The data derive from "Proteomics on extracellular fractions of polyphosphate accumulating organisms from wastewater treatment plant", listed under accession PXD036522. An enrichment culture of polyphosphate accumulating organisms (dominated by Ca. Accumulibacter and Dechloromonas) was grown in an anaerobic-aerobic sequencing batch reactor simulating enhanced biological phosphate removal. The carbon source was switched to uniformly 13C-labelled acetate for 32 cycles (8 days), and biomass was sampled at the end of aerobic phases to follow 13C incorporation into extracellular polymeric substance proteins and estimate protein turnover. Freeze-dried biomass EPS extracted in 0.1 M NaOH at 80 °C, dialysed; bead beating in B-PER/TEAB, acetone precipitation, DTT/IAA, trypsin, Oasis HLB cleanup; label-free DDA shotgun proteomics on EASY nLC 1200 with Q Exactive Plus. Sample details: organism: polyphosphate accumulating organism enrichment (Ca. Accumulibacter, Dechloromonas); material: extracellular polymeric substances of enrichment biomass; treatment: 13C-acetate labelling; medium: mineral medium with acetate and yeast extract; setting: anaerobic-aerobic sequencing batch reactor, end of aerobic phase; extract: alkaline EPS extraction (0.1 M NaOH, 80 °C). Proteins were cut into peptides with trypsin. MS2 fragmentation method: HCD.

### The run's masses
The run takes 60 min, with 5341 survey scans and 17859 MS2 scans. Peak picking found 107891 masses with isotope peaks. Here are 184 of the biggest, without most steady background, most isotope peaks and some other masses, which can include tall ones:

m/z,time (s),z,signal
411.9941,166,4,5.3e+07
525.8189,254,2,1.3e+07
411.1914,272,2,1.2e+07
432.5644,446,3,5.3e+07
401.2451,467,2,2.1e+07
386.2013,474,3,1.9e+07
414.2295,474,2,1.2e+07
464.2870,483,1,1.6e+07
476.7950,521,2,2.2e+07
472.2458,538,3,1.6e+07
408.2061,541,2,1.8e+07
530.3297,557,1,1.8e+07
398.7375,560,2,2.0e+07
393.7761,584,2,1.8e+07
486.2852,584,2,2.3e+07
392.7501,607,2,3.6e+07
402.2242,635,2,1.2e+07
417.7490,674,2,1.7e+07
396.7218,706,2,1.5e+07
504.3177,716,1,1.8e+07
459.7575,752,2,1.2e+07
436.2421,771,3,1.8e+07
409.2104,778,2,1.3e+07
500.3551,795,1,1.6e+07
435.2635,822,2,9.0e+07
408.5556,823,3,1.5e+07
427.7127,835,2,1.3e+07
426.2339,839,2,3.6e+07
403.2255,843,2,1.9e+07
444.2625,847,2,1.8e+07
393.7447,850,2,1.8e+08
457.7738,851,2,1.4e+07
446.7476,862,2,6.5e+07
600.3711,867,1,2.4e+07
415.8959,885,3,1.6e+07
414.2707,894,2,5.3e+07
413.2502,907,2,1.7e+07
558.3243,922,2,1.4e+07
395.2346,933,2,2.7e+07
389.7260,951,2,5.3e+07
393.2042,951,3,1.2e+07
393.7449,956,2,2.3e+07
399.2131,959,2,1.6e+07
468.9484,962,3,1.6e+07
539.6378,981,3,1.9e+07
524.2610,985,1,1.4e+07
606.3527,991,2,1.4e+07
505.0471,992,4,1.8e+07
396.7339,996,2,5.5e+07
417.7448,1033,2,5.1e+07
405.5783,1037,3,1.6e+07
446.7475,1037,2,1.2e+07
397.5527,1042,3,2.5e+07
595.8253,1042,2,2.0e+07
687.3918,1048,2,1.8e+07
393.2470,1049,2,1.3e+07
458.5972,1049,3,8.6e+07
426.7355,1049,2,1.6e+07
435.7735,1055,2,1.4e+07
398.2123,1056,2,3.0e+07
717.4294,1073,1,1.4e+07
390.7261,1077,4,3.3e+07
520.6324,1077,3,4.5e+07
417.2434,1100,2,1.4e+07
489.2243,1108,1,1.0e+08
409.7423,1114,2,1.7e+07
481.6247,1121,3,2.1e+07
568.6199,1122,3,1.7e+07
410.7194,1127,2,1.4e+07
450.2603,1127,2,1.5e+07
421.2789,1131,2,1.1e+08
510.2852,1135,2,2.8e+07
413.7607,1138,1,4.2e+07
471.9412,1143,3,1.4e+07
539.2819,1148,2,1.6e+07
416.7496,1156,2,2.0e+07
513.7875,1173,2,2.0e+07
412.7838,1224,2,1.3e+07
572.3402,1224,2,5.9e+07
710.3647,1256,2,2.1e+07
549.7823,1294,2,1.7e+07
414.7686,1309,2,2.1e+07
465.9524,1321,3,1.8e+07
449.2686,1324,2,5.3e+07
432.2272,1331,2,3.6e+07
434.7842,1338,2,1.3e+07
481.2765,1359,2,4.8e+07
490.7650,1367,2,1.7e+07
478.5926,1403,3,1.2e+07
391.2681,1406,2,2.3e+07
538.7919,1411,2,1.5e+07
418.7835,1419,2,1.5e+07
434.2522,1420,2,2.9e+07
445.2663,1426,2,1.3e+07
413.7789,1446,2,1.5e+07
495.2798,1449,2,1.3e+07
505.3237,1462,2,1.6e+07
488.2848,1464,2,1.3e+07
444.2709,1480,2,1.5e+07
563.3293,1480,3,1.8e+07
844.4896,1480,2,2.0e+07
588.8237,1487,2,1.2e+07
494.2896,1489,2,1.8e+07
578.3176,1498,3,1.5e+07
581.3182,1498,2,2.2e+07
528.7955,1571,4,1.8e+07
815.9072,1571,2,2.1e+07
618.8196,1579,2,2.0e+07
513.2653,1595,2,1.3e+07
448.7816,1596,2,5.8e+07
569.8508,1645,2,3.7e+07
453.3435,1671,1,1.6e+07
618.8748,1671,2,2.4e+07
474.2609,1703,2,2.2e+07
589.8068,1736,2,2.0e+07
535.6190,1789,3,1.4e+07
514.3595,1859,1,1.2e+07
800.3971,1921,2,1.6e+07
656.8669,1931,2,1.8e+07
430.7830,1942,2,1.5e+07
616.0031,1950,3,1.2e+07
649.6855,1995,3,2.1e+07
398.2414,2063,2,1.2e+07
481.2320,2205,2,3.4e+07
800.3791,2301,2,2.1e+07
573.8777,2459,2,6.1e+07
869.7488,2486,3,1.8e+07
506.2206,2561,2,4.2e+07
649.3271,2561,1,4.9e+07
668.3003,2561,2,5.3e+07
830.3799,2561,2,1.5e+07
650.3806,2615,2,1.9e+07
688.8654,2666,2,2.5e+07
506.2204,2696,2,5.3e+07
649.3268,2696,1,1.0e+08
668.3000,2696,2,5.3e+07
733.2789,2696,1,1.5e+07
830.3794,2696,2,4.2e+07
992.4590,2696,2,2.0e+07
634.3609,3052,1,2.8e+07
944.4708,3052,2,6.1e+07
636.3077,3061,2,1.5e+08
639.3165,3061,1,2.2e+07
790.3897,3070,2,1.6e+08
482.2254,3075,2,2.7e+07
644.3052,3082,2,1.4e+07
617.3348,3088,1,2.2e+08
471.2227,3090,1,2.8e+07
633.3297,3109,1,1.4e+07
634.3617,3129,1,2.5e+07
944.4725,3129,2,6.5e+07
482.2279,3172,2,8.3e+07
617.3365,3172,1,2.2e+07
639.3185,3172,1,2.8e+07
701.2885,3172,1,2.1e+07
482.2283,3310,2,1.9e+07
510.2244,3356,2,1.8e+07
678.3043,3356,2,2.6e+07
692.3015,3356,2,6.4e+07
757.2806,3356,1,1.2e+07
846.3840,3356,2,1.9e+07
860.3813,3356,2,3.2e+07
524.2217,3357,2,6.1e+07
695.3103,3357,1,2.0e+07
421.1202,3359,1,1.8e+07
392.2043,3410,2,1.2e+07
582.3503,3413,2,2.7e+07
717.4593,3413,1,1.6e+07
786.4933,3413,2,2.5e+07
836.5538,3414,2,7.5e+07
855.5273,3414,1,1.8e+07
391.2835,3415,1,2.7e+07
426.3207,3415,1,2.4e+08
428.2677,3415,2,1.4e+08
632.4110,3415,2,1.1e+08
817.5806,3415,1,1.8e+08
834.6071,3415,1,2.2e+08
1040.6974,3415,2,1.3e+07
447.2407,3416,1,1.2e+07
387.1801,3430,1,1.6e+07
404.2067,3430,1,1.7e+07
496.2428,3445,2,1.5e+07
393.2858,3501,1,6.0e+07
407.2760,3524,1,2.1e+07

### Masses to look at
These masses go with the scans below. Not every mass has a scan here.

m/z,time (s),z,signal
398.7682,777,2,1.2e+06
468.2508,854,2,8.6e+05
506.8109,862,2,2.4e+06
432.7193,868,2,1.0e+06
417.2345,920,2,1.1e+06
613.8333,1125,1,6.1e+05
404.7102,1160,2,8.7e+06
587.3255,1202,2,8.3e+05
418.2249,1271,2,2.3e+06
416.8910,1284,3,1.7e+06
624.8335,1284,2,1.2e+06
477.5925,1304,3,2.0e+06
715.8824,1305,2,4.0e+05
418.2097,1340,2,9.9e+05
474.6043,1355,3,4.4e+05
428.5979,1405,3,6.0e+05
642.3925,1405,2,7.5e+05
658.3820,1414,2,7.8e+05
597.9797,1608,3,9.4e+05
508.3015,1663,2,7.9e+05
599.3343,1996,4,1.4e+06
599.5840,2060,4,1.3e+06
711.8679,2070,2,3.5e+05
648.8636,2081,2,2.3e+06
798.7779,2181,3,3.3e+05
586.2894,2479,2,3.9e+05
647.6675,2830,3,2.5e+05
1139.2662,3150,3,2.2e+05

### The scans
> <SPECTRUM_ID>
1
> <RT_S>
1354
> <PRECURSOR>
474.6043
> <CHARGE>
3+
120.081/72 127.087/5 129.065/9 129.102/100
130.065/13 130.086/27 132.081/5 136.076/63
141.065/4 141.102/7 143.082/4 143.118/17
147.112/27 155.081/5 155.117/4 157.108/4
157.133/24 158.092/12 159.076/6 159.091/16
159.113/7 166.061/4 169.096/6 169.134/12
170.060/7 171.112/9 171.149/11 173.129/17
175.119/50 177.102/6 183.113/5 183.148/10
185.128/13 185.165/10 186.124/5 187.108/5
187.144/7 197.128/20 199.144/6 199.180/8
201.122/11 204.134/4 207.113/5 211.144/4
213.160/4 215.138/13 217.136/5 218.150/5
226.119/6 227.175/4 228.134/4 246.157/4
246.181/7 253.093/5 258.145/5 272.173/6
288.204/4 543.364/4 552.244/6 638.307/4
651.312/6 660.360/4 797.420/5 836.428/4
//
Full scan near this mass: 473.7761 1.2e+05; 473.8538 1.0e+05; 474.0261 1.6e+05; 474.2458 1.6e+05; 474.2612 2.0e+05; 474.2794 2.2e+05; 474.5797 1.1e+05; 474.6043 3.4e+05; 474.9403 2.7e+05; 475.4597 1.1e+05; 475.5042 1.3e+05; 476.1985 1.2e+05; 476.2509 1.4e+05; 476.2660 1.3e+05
Leading candidate: ELAIVVHDEAVVK
Confidence: toss-up, 55%
Fragment annotation: 147.112 [y1+]; 246.181 [y2+]; 173.129 [y3++]; 660.360 [y6+]; 797.420 [y7+]; 129.102 [y1-H2O+]; 130.086 [y1-NH3+]; 215.138 [a2+]

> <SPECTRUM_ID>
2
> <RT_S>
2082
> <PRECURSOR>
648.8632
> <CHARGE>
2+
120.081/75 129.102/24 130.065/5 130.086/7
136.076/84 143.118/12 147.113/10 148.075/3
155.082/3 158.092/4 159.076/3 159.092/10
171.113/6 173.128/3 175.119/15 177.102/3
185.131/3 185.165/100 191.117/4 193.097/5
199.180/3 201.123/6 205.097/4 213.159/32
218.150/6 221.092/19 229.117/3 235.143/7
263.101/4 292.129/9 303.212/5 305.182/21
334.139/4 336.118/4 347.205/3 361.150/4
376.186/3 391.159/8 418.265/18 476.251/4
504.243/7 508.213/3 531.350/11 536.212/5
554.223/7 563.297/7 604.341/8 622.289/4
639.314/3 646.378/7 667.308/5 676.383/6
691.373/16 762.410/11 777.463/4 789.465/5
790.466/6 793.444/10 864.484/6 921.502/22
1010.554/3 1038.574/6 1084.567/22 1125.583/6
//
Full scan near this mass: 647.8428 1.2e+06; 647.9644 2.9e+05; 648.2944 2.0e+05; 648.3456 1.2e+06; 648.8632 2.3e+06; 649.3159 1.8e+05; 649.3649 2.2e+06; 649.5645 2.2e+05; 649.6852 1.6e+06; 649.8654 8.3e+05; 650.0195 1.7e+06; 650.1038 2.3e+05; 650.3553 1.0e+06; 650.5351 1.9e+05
Leading candidate: IVYGAFDIISAK
Confidence: near certain, 99%
Fragment annotation: 147.113 [y1+]; 218.150 [y2+]; 305.182 [y3+]; 418.265 [y4+]; 531.350 [y5+]; 646.378 [y6+]; 793.444 [y7+]; 864.484 [y8+]; 921.502 [y9+]; 1084.567 [y10+]; 213.159 [b2+]; 129.102 [y1-H2O+]; 130.086 [y1-NH3+]; 201.123 [y2-NH3+]; 185.165 [a2+]; 159.076 [internal-SA]; 193.097 [internal-YG-CO]; 221.092 [internal-YG]; 229.117 [internal-DI]; 263.101 [internal-FD]; 292.129 [internal-YGA]; 334.139 [internal-AFD]; 376.186 [internal-FDI]; 391.159 [internal-GAFD]; 120.081 [imm(F)]; 136.076 [imm(Y)]

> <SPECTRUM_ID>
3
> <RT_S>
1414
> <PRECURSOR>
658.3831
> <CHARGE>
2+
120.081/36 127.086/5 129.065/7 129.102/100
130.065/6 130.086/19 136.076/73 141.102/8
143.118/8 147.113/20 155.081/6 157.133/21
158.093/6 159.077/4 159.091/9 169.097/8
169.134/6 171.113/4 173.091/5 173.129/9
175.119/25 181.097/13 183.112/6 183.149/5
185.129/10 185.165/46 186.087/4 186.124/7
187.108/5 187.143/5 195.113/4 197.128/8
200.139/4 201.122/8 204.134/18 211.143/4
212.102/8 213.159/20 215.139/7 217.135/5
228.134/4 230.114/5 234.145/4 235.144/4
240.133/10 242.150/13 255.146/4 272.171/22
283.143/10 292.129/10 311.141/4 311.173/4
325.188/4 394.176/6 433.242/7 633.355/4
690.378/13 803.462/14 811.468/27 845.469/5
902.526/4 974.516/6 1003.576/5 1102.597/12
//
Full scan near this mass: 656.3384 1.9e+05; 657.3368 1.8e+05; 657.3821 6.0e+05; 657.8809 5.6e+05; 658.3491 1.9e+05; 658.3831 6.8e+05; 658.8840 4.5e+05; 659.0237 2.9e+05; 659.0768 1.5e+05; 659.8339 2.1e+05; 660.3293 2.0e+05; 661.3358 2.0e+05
Leading candidate: ALGATVIGTVGSAAK
Confidence: near certain, 99%
Fragment annotation: 147.113 [y1+]; 433.242 [y5+]; 633.355 [y7+]; 690.378 [y8+]; 803.462 [y9+]; 902.526 [y10+]; 1003.576 [y11+]; 185.129 [b2+]; 242.150 [b3+]; 129.102 [y1-H2O+]; 130.086 [y1-NH3+]; 200.139 [y2-H2O+]; 201.122 [y2-NH3+]; 157.133 [a2+]

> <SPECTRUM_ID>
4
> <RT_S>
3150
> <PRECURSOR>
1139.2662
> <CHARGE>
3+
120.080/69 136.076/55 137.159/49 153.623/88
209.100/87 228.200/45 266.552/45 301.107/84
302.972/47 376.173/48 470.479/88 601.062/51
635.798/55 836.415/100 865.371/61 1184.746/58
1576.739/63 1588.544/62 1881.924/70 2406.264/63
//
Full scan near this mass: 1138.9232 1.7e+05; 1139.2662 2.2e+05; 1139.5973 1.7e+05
Leading candidate: unidentified

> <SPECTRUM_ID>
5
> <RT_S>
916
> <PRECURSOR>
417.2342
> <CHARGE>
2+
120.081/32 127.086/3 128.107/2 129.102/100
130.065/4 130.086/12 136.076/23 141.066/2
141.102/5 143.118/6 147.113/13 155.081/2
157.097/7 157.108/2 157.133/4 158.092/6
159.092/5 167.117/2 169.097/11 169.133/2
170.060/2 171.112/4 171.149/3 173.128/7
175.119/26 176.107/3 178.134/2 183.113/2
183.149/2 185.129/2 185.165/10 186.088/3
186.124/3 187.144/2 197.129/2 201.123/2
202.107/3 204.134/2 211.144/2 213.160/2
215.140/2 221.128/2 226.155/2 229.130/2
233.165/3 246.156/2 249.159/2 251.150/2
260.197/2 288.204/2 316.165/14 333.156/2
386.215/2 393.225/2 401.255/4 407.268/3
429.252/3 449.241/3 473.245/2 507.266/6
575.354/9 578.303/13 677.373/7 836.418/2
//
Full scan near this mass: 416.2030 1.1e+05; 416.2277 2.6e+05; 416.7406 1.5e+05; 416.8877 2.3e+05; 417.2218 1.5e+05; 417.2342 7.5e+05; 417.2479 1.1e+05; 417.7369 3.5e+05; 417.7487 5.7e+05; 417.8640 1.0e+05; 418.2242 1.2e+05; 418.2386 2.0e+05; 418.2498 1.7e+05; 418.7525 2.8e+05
Leading candidate: GVVANFAR
Confidence: near certain, 99%
Fragment annotation: 175.119 [y1+]; 246.156 [y2+]; 393.225 [y3+]; 507.266 [y4+]; 578.303 [y5+]; 677.373 [y6+]; 157.097 [b2+]; 157.108 [y1-H2O+]; 158.092 [y1-NH3+]; 229.130 [y2-NH3+]; 129.102 [a2+]; 143.118 [internal-VA-CO]; 171.112 [internal-VA]; 186.088 [internal-AN]; 333.156 [internal-ANF]; 120.081 [imm(F)]

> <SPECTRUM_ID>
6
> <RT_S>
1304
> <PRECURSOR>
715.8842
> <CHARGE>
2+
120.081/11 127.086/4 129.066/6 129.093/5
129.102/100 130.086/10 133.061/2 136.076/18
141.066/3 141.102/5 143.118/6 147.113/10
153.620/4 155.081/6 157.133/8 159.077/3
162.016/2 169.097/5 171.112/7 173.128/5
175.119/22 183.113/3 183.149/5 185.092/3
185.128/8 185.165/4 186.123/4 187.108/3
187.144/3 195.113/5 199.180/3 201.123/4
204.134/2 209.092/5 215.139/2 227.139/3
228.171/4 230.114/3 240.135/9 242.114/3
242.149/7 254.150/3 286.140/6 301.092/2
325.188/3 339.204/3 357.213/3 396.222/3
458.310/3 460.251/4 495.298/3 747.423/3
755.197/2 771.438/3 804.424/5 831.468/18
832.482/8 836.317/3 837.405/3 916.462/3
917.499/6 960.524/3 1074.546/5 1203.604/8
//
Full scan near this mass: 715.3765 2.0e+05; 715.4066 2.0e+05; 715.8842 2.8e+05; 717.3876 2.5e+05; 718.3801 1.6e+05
Leading candidate: VKENEPFEVAIR
Confidence: near certain, 99%
Fragment annotation: 175.119 [y1+]; 458.310 [y4+]; 831.468 [y7+]; 960.524 [y8+]; 1074.546 [y9+]; 1203.604 [y10+]; 228.171 [b2+]; 357.213 [b3+]; 339.204 [b3-H2O+]; 120.081 [imm(F)]

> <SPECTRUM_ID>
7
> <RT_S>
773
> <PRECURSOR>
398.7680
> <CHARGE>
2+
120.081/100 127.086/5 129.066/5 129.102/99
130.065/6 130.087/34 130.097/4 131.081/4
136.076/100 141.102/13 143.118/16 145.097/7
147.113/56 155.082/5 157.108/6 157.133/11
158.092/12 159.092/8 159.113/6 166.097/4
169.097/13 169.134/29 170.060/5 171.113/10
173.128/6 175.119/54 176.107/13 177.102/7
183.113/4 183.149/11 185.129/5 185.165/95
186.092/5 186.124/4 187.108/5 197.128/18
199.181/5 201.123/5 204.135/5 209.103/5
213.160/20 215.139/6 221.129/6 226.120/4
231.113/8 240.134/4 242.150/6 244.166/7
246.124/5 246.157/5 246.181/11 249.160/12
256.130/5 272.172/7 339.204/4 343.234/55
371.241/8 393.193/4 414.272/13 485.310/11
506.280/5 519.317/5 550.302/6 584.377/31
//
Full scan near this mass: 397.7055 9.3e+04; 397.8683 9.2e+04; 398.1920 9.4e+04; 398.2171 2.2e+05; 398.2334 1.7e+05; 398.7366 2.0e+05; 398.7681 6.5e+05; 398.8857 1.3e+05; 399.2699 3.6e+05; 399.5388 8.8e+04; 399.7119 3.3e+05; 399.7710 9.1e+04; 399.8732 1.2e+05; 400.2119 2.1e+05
Leading candidate: VIVAAPVK
Confidence: near certain, 99%
Fragment annotation: 147.113 [y1+]; 246.181 [y2+]; 343.234 [y3+]; 414.272 [y4+]; 485.310 [y5+]; 584.377 [y6+]; 213.160 [b2+]; 129.102 [y1-H2O+]; 130.087 [y1-NH3+]; 185.165 [a2+]; 240.134 [internal-AAP]; 242.150 [internal-VAA]; 339.204 [internal-VAAP]

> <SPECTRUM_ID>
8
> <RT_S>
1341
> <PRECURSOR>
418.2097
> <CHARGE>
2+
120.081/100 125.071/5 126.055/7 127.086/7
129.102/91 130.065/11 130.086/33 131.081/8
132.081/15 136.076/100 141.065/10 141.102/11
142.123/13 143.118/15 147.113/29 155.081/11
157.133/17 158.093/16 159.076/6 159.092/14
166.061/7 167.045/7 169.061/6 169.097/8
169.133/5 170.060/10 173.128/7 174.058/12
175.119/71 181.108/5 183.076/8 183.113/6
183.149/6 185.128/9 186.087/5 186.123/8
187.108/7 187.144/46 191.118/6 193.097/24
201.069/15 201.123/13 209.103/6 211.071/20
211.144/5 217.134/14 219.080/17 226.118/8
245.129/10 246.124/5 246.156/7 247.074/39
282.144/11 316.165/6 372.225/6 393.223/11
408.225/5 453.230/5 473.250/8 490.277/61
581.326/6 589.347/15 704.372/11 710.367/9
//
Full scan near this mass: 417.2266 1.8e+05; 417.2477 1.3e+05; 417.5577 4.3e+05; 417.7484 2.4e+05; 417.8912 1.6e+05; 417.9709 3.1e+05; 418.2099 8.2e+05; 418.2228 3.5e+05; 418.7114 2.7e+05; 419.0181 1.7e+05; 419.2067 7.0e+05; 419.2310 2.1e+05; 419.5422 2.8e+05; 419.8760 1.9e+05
Leading candidate: MDVPFAR
Confidence: near certain, 99%
Fragment annotation: 175.119 [y1+]; 246.156 [y2+]; 393.223 [y3+]; 490.277 [y4+]; 589.347 [y5+]; 704.372 [y6+]; 247.074 [b2+]; 158.093 [y1-NH3+]; 473.250 [y4-NH3+]; 219.080 [a2+]; 316.165 [internal-PFA]; 120.081 [imm(F)]

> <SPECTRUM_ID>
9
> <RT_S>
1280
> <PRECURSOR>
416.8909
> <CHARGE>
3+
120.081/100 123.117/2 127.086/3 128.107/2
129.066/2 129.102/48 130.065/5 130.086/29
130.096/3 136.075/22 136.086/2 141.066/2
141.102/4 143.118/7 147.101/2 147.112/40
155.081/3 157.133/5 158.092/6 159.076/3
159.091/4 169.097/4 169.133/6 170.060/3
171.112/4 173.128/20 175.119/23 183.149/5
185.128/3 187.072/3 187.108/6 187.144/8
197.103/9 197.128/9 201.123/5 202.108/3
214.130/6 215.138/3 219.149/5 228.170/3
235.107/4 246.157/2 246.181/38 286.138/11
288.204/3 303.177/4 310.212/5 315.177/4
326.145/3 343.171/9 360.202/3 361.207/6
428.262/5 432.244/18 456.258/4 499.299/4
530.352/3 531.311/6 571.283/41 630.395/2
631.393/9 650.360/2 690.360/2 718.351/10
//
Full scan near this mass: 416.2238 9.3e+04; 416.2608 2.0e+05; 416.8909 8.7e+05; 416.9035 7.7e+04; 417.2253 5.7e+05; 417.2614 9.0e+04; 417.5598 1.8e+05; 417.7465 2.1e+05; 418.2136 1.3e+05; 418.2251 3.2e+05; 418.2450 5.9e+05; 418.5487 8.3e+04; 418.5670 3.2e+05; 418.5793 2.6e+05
Leading candidate: GREIDFVADVK
Confidence: near certain, 99%
Fragment annotation: 147.112 [y1+]; 246.181 [y2+]; 361.207 [y3+]; 432.244 [y4+]; 531.311 [y5+]; 214.130 [b2+]; 343.171 [b3+]; 456.258 [b4+]; 571.283 [b5+]; 718.351 [b6+]; 129.102 [y1-H2O+]; 130.086 [y1-NH3+]; 228.170 [y2-H2O+]; 197.103 [b2-NH3+]; 326.145 [b3-NH3+]; 315.177 [a3+]; 428.262 [a4+]; 690.360 [a6+]; 143.118 [internal-VA-CO]; 159.076 [internal-AD-CO]; 171.112 [internal-VA]; 187.072 [internal-AD]; 286.138 [internal-VAD]; 120.081 [imm(F)]

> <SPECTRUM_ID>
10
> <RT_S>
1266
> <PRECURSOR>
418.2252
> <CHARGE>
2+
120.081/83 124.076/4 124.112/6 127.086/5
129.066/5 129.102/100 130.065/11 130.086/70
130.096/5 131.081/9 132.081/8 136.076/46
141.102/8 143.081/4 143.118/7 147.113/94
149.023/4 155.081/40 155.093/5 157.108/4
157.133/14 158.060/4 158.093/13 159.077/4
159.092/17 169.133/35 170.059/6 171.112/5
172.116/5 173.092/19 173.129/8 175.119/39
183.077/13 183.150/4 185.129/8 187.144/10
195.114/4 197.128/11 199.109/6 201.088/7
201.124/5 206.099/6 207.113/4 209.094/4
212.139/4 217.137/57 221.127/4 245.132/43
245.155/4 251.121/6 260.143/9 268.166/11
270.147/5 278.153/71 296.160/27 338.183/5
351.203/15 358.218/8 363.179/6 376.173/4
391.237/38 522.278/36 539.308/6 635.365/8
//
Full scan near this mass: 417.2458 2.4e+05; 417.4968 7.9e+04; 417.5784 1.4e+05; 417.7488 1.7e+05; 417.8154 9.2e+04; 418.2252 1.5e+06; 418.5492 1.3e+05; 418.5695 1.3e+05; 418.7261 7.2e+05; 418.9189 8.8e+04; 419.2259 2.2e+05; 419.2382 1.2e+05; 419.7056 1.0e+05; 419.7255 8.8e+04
Leading candidate: EALMLMK
Confidence: very likely, 90%
Fragment annotation: 147.113 [y1+]; 278.153 [y2+]; 391.237 [y3+]; 522.278 [y4+]; 635.365 [y5+]; 201.088 [b2+]; 129.102 [y1-H2O+]; 130.086 [y1-NH3+]; 260.143 [y2-H2O+]; 183.077 [b2-H2O+]; 296.160 [b3-H2O+]; 173.092 [a2+]; 358.218 [internal-LML]; 376.173 [internal-MLM]

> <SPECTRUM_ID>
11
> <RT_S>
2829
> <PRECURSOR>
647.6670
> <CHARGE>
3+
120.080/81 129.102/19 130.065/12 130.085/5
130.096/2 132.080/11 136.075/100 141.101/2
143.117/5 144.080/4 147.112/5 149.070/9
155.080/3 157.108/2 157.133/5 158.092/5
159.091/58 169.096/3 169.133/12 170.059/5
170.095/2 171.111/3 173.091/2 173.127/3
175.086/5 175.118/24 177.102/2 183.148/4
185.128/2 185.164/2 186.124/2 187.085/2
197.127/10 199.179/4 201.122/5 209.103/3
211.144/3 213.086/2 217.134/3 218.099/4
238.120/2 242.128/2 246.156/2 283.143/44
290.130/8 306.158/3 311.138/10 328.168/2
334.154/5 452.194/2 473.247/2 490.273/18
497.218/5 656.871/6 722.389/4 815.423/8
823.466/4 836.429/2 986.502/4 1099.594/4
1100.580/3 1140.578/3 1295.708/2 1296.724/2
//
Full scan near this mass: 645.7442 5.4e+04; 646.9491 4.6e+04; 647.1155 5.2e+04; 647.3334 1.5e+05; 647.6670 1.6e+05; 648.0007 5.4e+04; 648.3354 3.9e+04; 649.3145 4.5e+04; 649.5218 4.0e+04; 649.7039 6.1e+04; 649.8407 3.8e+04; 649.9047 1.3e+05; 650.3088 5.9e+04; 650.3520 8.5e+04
Leading candidate: YFWMPVLDRLEPFAR isolated at M+1
Confidence: very likely, 85%
Fragment annotation: 175.118 [y1+]; 246.156 [y2+]; 490.273 [y4+]; 656.871 [y11++]; 722.389 [y12++]; 815.423 [y13++]; 311.138 [b2+]; 497.218 [b3+]; 157.108 [y1-H2O+]; 158.092 [y1-NH3+]; 473.247 [y4-NH3+]; 986.502 [y8-NH3+]; 1099.594 [y9-NH3+]; 1295.708 [y11-NH3+]; 283.143 [a2+]; 169.133 [internal-PV-CO]; 197.127 [internal-PV]; 306.158 [internal-FW-CO]; 328.168 [internal-MPV]; 334.154 [internal-FW]; 120.080 [imm(F)]; 136.075 [imm(Y)]; 159.091 [imm(W)]

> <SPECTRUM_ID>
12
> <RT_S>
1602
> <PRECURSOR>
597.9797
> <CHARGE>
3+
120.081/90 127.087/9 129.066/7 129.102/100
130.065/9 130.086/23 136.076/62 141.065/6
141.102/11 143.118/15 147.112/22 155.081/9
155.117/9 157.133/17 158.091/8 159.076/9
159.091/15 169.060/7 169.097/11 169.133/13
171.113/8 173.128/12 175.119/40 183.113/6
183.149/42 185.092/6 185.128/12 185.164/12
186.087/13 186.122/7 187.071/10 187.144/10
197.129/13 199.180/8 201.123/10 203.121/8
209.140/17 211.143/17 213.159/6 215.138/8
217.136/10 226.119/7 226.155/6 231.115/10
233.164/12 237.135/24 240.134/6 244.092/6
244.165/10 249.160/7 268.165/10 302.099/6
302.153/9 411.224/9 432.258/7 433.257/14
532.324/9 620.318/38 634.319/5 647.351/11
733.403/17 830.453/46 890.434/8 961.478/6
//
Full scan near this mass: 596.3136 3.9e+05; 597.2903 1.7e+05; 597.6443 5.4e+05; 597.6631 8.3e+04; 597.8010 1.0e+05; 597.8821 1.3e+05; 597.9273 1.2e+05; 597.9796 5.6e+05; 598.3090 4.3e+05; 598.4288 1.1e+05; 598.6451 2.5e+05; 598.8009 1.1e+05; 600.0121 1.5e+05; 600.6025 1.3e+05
Leading candidate: HVPVVDADGAPLGMVSAR isolated at M+1
Confidence: near certain, 99%
Fragment annotation: 175.119 [y1+]; 432.258 [y4+]; 620.318 [y6+]; 733.403 [y7+]; 830.453 [y8+]; 237.135 [b2+]; 433.257 [b4+]; 532.324 [b5+]; 647.351 [b6+]; 890.434 [b9+]; 961.478 [b10+]; 158.091 [y1-NH3+]; 302.153 [y6-NH3++]; 209.140 [a2+]; 226.119 [internal-GAP]; 244.092 [internal-ADG]; 268.165 [internal-PLG]; 302.099 [internal-DAD]; 411.224 [internal-PVVD]

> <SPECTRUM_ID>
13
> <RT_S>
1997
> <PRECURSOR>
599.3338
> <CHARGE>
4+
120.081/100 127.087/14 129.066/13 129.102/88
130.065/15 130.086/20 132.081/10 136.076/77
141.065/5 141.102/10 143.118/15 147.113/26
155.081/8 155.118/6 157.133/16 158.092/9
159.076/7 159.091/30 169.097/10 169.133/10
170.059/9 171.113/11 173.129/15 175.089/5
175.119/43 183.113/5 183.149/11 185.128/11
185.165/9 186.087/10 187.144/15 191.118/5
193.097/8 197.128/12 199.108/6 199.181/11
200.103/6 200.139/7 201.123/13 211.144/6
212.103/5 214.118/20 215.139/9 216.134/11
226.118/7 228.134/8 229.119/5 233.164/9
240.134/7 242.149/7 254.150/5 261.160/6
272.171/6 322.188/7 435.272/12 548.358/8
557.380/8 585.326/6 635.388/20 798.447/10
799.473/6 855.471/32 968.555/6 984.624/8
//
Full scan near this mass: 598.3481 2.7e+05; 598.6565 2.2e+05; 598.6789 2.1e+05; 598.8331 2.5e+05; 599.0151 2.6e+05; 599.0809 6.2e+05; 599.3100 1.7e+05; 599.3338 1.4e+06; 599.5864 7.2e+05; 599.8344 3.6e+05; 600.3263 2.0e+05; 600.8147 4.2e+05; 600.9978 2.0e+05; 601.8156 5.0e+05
Leading candidate: SKAPMRVAVTGAAGQIGYSLLFR isolated at M+1
Confidence: very likely, 90%
Fragment annotation: 175.119 [y1+]; 322.188 [y2+]; 435.272 [y3+]; 548.358 [y4+]; 635.388 [y5+]; 798.447 [y6+]; 855.471 [y7+]; 968.555 [y8+]; 216.134 [b2+]; 585.326 [b12++]; 158.092 [y1-NH3+]; 199.108 [b2-NH3+]; 200.103 [internal-GAA]; 120.081 [imm(F)]; 136.076 [imm(Y)]

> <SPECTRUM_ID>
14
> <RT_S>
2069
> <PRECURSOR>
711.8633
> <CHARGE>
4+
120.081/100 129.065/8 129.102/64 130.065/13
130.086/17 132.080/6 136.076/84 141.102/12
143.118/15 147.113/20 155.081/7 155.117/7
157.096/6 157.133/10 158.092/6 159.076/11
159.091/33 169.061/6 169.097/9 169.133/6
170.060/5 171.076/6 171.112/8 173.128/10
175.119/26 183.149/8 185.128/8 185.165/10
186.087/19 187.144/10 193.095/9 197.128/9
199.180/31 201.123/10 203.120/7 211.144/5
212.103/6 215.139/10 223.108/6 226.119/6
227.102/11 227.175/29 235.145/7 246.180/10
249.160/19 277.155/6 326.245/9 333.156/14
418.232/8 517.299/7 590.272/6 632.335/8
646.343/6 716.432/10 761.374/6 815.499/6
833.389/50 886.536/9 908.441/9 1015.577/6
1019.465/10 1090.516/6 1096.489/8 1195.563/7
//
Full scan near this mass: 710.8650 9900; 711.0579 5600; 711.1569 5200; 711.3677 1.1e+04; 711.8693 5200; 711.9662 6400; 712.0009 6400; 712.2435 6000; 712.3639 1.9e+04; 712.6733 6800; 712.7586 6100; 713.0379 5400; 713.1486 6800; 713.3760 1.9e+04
Leading candidate: YLPEVGKSKYDGVTGVIEFDEVGDVK isolated at M+1
Confidence: very likely, 90%
Fragment annotation: 147.113 [y1+]; 246.180 [y2+]; 418.232 [y4+]; 517.299 [y5+]; 646.343 [y6+]; 761.374 [y7+]; 908.441 [y8+]; 277.155 [b2+]; 129.102 [y1-H2O+]; 130.086 [y1-NH3+]; 1019.465 [y9-H2O+]; 249.160 [a2+]; 120.081 [imm(F)]; 136.076 [imm(Y)]

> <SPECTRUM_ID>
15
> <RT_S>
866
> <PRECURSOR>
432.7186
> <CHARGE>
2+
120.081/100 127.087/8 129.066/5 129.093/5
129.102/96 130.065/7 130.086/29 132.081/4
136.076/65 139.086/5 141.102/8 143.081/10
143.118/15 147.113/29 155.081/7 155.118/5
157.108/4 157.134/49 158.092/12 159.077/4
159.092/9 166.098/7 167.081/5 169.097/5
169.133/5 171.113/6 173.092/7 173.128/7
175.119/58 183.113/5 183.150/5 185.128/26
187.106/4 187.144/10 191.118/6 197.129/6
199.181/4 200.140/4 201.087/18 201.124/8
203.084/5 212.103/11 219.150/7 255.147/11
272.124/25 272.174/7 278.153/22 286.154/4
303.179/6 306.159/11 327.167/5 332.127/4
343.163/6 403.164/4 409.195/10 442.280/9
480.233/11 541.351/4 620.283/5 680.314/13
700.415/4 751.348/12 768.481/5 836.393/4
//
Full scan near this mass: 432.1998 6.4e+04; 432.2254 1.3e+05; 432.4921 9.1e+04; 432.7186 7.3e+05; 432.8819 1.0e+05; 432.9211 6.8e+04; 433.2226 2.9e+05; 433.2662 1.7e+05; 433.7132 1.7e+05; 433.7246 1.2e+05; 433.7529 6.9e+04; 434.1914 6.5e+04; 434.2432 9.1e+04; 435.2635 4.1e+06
Leading candidate: LAAEAMMK
Confidence: near certain, 99%
Fragment annotation: 147.113 [y1+]; 278.153 [y2+]; 409.195 [y3+]; 480.233 [y4+]; 680.314 [y6+]; 751.348 [y7+]; 185.128 [b2+]; 129.102 [y1-H2O+]; 130.086 [y1-NH3+]; 157.134 [a2+]; 272.124 [internal-AAE]; 332.127 [internal-EAM]; 343.163 [internal-AAEA]; 403.164 [internal-AEAM]

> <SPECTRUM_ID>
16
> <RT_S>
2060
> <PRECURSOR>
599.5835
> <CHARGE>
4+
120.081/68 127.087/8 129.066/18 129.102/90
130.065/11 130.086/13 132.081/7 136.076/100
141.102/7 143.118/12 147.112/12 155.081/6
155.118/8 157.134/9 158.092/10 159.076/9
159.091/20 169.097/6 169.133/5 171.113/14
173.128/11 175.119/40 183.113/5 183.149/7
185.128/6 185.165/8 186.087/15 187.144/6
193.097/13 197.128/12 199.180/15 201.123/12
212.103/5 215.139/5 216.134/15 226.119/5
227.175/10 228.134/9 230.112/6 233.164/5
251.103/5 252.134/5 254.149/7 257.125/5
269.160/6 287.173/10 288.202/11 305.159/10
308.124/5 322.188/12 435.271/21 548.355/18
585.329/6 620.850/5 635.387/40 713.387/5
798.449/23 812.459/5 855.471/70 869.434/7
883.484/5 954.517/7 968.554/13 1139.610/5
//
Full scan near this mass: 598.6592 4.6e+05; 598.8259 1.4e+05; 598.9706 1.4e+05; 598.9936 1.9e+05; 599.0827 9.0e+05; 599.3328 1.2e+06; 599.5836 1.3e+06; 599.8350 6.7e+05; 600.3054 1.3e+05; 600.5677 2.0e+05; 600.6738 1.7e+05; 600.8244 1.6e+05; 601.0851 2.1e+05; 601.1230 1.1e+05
Leading candidate: SKAPMRVAVTGAAGQIGYSLLFR isolated at M+2
Confidence: near certain, 98%
Fragment annotation: 175.119 [y1+]; 322.188 [y2+]; 435.271 [y3+]; 548.355 [y4+]; 635.387 [y5+]; 798.449 [y6+]; 855.471 [y7+]; 968.554 [y8+]; 216.134 [b2+]; 287.173 [b3+]; 585.329 [b12++]; 620.850 [b13++]; 713.387 [b15++]; 158.092 [y1-NH3+]; 305.159 [y2-NH3+]; 269.160 [b3-H2O+]; 129.066 [internal-GA]; 141.102 [internal-AP-CO]; 143.118 [internal-VA-CO]; 159.076 [internal-TG]; 169.097 [internal-AP]; 171.113 [internal-VA]; 173.128 [internal-VT-CO]; 183.113 [internal-VT-H2O]; 186.087 [internal-GQ]; 199.180 [internal-LL-CO]; 201.123 [internal-VT]; 212.103 [internal-TGA-H2O]; 227.175 [internal-LL]; 230.112 [internal-TGA]; 251.103 [internal-YS]; 257.125 [internal-AGQ]; 308.124 [internal-GYS]; 120.081 [imm(F)]; 136.076 [imm(Y)]

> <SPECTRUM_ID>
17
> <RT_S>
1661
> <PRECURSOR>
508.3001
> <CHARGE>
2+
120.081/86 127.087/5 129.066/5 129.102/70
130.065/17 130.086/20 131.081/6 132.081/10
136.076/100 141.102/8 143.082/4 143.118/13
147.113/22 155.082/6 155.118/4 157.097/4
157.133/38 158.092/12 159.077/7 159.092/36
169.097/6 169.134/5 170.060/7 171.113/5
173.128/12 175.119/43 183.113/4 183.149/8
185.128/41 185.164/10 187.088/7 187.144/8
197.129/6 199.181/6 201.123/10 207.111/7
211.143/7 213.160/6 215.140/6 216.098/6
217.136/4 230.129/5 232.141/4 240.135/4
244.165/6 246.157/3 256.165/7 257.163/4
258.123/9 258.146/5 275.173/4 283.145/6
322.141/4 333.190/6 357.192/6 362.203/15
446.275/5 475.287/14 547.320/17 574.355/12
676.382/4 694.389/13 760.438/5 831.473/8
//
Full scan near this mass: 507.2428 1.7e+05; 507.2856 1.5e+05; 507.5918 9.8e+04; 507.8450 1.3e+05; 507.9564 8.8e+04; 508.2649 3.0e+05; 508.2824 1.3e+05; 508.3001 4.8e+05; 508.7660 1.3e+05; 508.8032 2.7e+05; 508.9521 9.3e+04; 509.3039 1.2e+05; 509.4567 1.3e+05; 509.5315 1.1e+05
Leading candidate: LAAWVLSQK
Confidence: near certain, 99%
Fragment annotation: 147.113 [y1+]; 275.173 [y2+]; 362.203 [y3+]; 475.287 [y4+]; 574.355 [y5+]; 760.438 [y6+]; 831.473 [y7+]; 185.128 [b2+]; 256.165 [b3+]; 129.102 [y1-H2O+]; 130.086 [y1-NH3+]; 257.163 [y2-H2O+]; 258.146 [y2-NH3+]; 157.133 [a2+]; 357.192 [internal-AWV]; 159.092 [imm(W)]

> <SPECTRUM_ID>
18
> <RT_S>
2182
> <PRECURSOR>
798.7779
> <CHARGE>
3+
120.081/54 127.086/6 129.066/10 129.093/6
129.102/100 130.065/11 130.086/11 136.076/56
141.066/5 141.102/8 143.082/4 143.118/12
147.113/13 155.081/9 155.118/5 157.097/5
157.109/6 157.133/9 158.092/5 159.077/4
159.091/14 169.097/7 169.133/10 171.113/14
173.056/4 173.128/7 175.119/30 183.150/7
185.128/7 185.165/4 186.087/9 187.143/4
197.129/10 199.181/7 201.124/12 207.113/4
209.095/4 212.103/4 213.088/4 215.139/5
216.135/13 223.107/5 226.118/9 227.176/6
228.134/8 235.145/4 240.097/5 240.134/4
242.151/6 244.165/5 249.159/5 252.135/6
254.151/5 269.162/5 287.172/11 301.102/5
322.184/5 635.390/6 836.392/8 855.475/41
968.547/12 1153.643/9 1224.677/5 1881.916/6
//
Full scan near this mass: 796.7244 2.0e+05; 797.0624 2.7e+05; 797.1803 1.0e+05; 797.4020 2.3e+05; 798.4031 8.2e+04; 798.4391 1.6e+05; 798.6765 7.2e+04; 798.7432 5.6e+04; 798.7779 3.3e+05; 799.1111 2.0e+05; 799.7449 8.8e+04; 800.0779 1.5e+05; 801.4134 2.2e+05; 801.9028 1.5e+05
Leading candidate: SKAPMRVAVTGAAGQIGYSLLFR isolated at M+1
Confidence: very likely, 90%
Fragment annotation: 175.119 [y1+]; 635.390 [y5+]; 855.475 [y7+]; 1153.643 [y10+]; 1224.677 [y11+]; 216.135 [b2+]; 287.172 [b3+]; 157.109 [y1-H2O+]; 158.092 [y1-NH3+]; 269.162 [b3-H2O+]; 120.081 [imm(F)]; 136.076 [imm(Y)]

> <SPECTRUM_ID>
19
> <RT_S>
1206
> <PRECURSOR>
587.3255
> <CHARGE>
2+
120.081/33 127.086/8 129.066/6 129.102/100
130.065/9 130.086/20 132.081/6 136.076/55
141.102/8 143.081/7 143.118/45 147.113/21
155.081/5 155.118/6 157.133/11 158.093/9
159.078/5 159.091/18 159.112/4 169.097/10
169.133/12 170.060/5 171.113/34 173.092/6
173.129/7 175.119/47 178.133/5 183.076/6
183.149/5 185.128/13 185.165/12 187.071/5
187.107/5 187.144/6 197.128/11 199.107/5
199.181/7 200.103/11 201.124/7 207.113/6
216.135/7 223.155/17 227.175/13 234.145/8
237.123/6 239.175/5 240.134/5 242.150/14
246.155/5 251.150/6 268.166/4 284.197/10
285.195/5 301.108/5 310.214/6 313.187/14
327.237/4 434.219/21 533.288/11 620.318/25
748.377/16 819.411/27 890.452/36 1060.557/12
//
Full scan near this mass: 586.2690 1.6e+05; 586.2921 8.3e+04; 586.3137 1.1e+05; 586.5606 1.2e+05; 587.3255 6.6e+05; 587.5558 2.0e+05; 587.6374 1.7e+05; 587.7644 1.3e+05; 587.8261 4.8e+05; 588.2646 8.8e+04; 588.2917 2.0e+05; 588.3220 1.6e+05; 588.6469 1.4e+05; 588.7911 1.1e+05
Leading candidate: IGIAAQSVGMAR
Confidence: near certain, 99%
Fragment annotation: 175.119 [y1+]; 246.155 [y2+]; 434.219 [y4+]; 533.288 [y5+]; 620.318 [y6+]; 748.377 [y7+]; 819.411 [y8+]; 890.452 [y9+]; 1060.557 [y11+]; 171.113 [b2+]; 284.197 [b3+]; 158.093 [y1-NH3+]; 143.118 [a2+]; 242.150 [internal-GIA]; 313.187 [internal-GIAA]

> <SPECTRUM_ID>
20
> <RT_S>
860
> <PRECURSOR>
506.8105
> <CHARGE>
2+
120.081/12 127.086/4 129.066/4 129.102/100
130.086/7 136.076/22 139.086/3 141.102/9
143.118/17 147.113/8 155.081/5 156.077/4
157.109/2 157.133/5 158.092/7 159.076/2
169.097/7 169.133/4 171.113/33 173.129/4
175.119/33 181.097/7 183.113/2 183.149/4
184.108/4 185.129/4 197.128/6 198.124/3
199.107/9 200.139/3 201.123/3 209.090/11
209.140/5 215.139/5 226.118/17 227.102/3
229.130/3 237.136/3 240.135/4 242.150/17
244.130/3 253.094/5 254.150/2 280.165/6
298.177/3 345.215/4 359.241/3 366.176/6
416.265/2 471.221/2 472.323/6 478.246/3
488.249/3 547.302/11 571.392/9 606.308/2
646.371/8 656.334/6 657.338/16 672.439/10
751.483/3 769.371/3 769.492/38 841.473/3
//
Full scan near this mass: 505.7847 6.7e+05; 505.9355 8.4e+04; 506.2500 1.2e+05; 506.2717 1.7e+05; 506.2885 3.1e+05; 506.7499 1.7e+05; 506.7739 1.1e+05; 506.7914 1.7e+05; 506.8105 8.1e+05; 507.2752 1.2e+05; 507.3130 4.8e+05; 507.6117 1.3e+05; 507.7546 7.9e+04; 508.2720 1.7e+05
Leading candidate: DKPTVIALR
Confidence: near certain, 99%
Fragment annotation: 175.119 [y1+]; 359.241 [y3+]; 472.323 [y4+]; 571.392 [y5+]; 672.439 [y6+]; 769.492 [y7+]; 244.130 [b2+]; 157.109 [y1-H2O+]; 158.092 [y1-NH3+]; 751.483 [y7-H2O+]; 226.118 [b2-H2O+]; 227.102 [b2-NH3+]; 280.165 [internal-PTV-H2O]; 298.177 [internal-PTV]

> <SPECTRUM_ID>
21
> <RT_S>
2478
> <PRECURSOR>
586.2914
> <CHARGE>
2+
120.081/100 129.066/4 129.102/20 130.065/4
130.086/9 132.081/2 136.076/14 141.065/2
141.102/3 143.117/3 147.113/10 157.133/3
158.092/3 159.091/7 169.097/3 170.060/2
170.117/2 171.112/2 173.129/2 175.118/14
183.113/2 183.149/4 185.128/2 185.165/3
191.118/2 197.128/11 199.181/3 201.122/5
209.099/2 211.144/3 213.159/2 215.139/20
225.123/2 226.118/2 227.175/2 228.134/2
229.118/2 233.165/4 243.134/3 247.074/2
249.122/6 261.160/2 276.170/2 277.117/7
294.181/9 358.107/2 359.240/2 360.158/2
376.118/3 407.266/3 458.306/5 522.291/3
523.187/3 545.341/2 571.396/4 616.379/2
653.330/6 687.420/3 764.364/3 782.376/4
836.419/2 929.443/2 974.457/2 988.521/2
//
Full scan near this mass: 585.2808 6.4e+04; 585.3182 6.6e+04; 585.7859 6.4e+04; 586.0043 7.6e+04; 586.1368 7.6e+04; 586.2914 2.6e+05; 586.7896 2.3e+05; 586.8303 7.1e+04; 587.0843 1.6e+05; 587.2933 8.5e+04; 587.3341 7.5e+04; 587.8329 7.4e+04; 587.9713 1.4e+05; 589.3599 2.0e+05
Leading candidate: ELFEMDIFK
Confidence: near certain, 99%
Fragment annotation: 147.113 [y1+]; 294.181 [y2+]; 407.266 [y3+]; 522.291 [y4+]; 653.330 [y5+]; 782.376 [y6+]; 929.443 [y7+]; 243.134 [b2+]; 129.102 [y1-H2O+]; 130.086 [y1-NH3+]; 276.170 [y2-H2O+]; 764.364 [y6-H2O+]; 225.123 [b2-H2O+]; 215.139 [a2+]; 201.122 [internal-DI-CO]; 229.118 [internal-DI]; 233.165 [internal-LF-CO]; 247.074 [internal-MD]; 249.122 [internal-FE-CO]; 261.160 [internal-LF]; 277.117 [internal-FE]; 358.107 [internal-EMD-H2O]; 360.158 [internal-MDI]; 376.118 [internal-EMD]; 523.187 [internal-FEMD]; 120.081 [imm(F)]

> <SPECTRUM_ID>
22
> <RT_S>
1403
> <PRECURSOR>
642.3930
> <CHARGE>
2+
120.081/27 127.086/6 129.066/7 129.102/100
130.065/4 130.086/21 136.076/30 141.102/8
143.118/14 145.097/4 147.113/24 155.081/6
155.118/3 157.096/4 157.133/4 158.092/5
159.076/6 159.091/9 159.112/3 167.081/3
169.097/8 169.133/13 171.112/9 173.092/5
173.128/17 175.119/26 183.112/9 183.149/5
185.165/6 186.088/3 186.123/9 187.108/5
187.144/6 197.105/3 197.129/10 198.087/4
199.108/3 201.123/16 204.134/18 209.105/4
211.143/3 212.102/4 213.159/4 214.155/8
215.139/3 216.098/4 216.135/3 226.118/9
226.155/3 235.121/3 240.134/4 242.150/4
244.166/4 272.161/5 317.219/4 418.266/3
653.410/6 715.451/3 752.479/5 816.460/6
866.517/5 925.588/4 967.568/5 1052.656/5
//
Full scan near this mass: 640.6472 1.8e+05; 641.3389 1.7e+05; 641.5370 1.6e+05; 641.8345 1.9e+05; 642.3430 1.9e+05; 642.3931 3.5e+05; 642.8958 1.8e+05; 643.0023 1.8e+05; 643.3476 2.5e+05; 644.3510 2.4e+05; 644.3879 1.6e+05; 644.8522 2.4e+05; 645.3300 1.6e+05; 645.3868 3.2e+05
Leading candidate: GRLNVLVNTLGK
Confidence: very likely, 95%
Fragment annotation: 147.113 [y1+]; 204.134 [y2+]; 317.219 [y3+]; 418.266 [y4+]; 653.410 [b6+]; 752.479 [b7+]; 866.517 [b8+]; 967.568 [b9+]; 129.102 [y1-H2O+]; 130.086 [y1-NH3+]; 186.123 [y2-H2O+]; 187.108 [y2-NH3+]; 1052.656 [y10-H2O+]; 197.105 [b2-NH3+]

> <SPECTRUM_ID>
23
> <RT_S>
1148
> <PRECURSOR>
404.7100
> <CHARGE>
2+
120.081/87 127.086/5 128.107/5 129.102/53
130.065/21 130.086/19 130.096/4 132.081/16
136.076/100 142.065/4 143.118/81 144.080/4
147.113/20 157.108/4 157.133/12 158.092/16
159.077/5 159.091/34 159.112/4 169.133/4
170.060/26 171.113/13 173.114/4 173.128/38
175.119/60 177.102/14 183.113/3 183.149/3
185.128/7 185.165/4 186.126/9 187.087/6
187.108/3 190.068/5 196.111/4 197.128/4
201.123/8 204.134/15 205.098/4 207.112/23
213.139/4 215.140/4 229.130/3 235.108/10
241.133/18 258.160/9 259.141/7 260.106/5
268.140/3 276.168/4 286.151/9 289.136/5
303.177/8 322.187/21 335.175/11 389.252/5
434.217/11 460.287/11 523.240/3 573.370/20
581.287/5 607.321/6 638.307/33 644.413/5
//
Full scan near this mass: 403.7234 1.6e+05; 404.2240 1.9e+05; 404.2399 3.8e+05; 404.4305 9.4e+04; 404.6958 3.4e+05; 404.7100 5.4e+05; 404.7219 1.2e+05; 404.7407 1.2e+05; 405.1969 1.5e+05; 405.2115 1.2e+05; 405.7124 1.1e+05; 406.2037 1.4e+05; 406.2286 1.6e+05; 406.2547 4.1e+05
Leading candidate: GLGFMQR
Confidence: near certain, 98%
Fragment annotation: 175.119 [y1+]; 303.177 [y2+]; 434.217 [y3+]; 581.287 [y4+]; 638.307 [y5+]; 171.113 [b2+]; 157.108 [y1-H2O+]; 158.092 [y1-NH3+]; 286.151 [y2-NH3+]; 143.118 [a2+]; 120.081 [imm(F)]

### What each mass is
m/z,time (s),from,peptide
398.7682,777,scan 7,VIVAAPVK
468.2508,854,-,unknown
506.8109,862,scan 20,DKPTVIALR
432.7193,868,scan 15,LAAEAMMK
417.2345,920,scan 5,GVVANFAR
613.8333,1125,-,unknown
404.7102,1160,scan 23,GLGFMQR
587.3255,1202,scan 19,IGIAAQSVGMAR
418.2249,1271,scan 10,EALMLMK
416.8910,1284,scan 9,GREIDFVADVK
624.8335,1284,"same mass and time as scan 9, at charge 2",GREIDFVADVK
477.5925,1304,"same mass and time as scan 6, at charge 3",VKENEPFEVAIR
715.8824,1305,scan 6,VKENEPFEVAIR
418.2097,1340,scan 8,MDVPFAR
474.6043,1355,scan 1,ELAIVVHDEAVVK (uncertain)
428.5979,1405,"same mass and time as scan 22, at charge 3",GRLNVLVNTLGK
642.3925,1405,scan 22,GRLNVLVNTLGK
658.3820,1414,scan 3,ALGATVIGTVGSAAK
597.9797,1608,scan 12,HVPVVDADGAPLGMVSAR isolated at M+1
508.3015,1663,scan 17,LAAWVLSQK
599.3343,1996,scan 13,SKAPMRVAVTGAAGQIGYSLLFR isolated at M+1
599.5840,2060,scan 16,SKAPMRVAVTGAAGQIGYSLLFR isolated at M+2
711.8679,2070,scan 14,YLPEVGKSKYDGVTGVIEFDEVGDVK isolated at M+1
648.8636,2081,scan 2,IVYGAFDIISAK
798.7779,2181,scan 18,SKAPMRVAVTGAAGQIGYSLLFR isolated at M+1
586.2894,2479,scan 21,ELFEMDIFK
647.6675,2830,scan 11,YFWMPVLDRLEPFAR isolated at M+1
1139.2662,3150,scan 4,unknown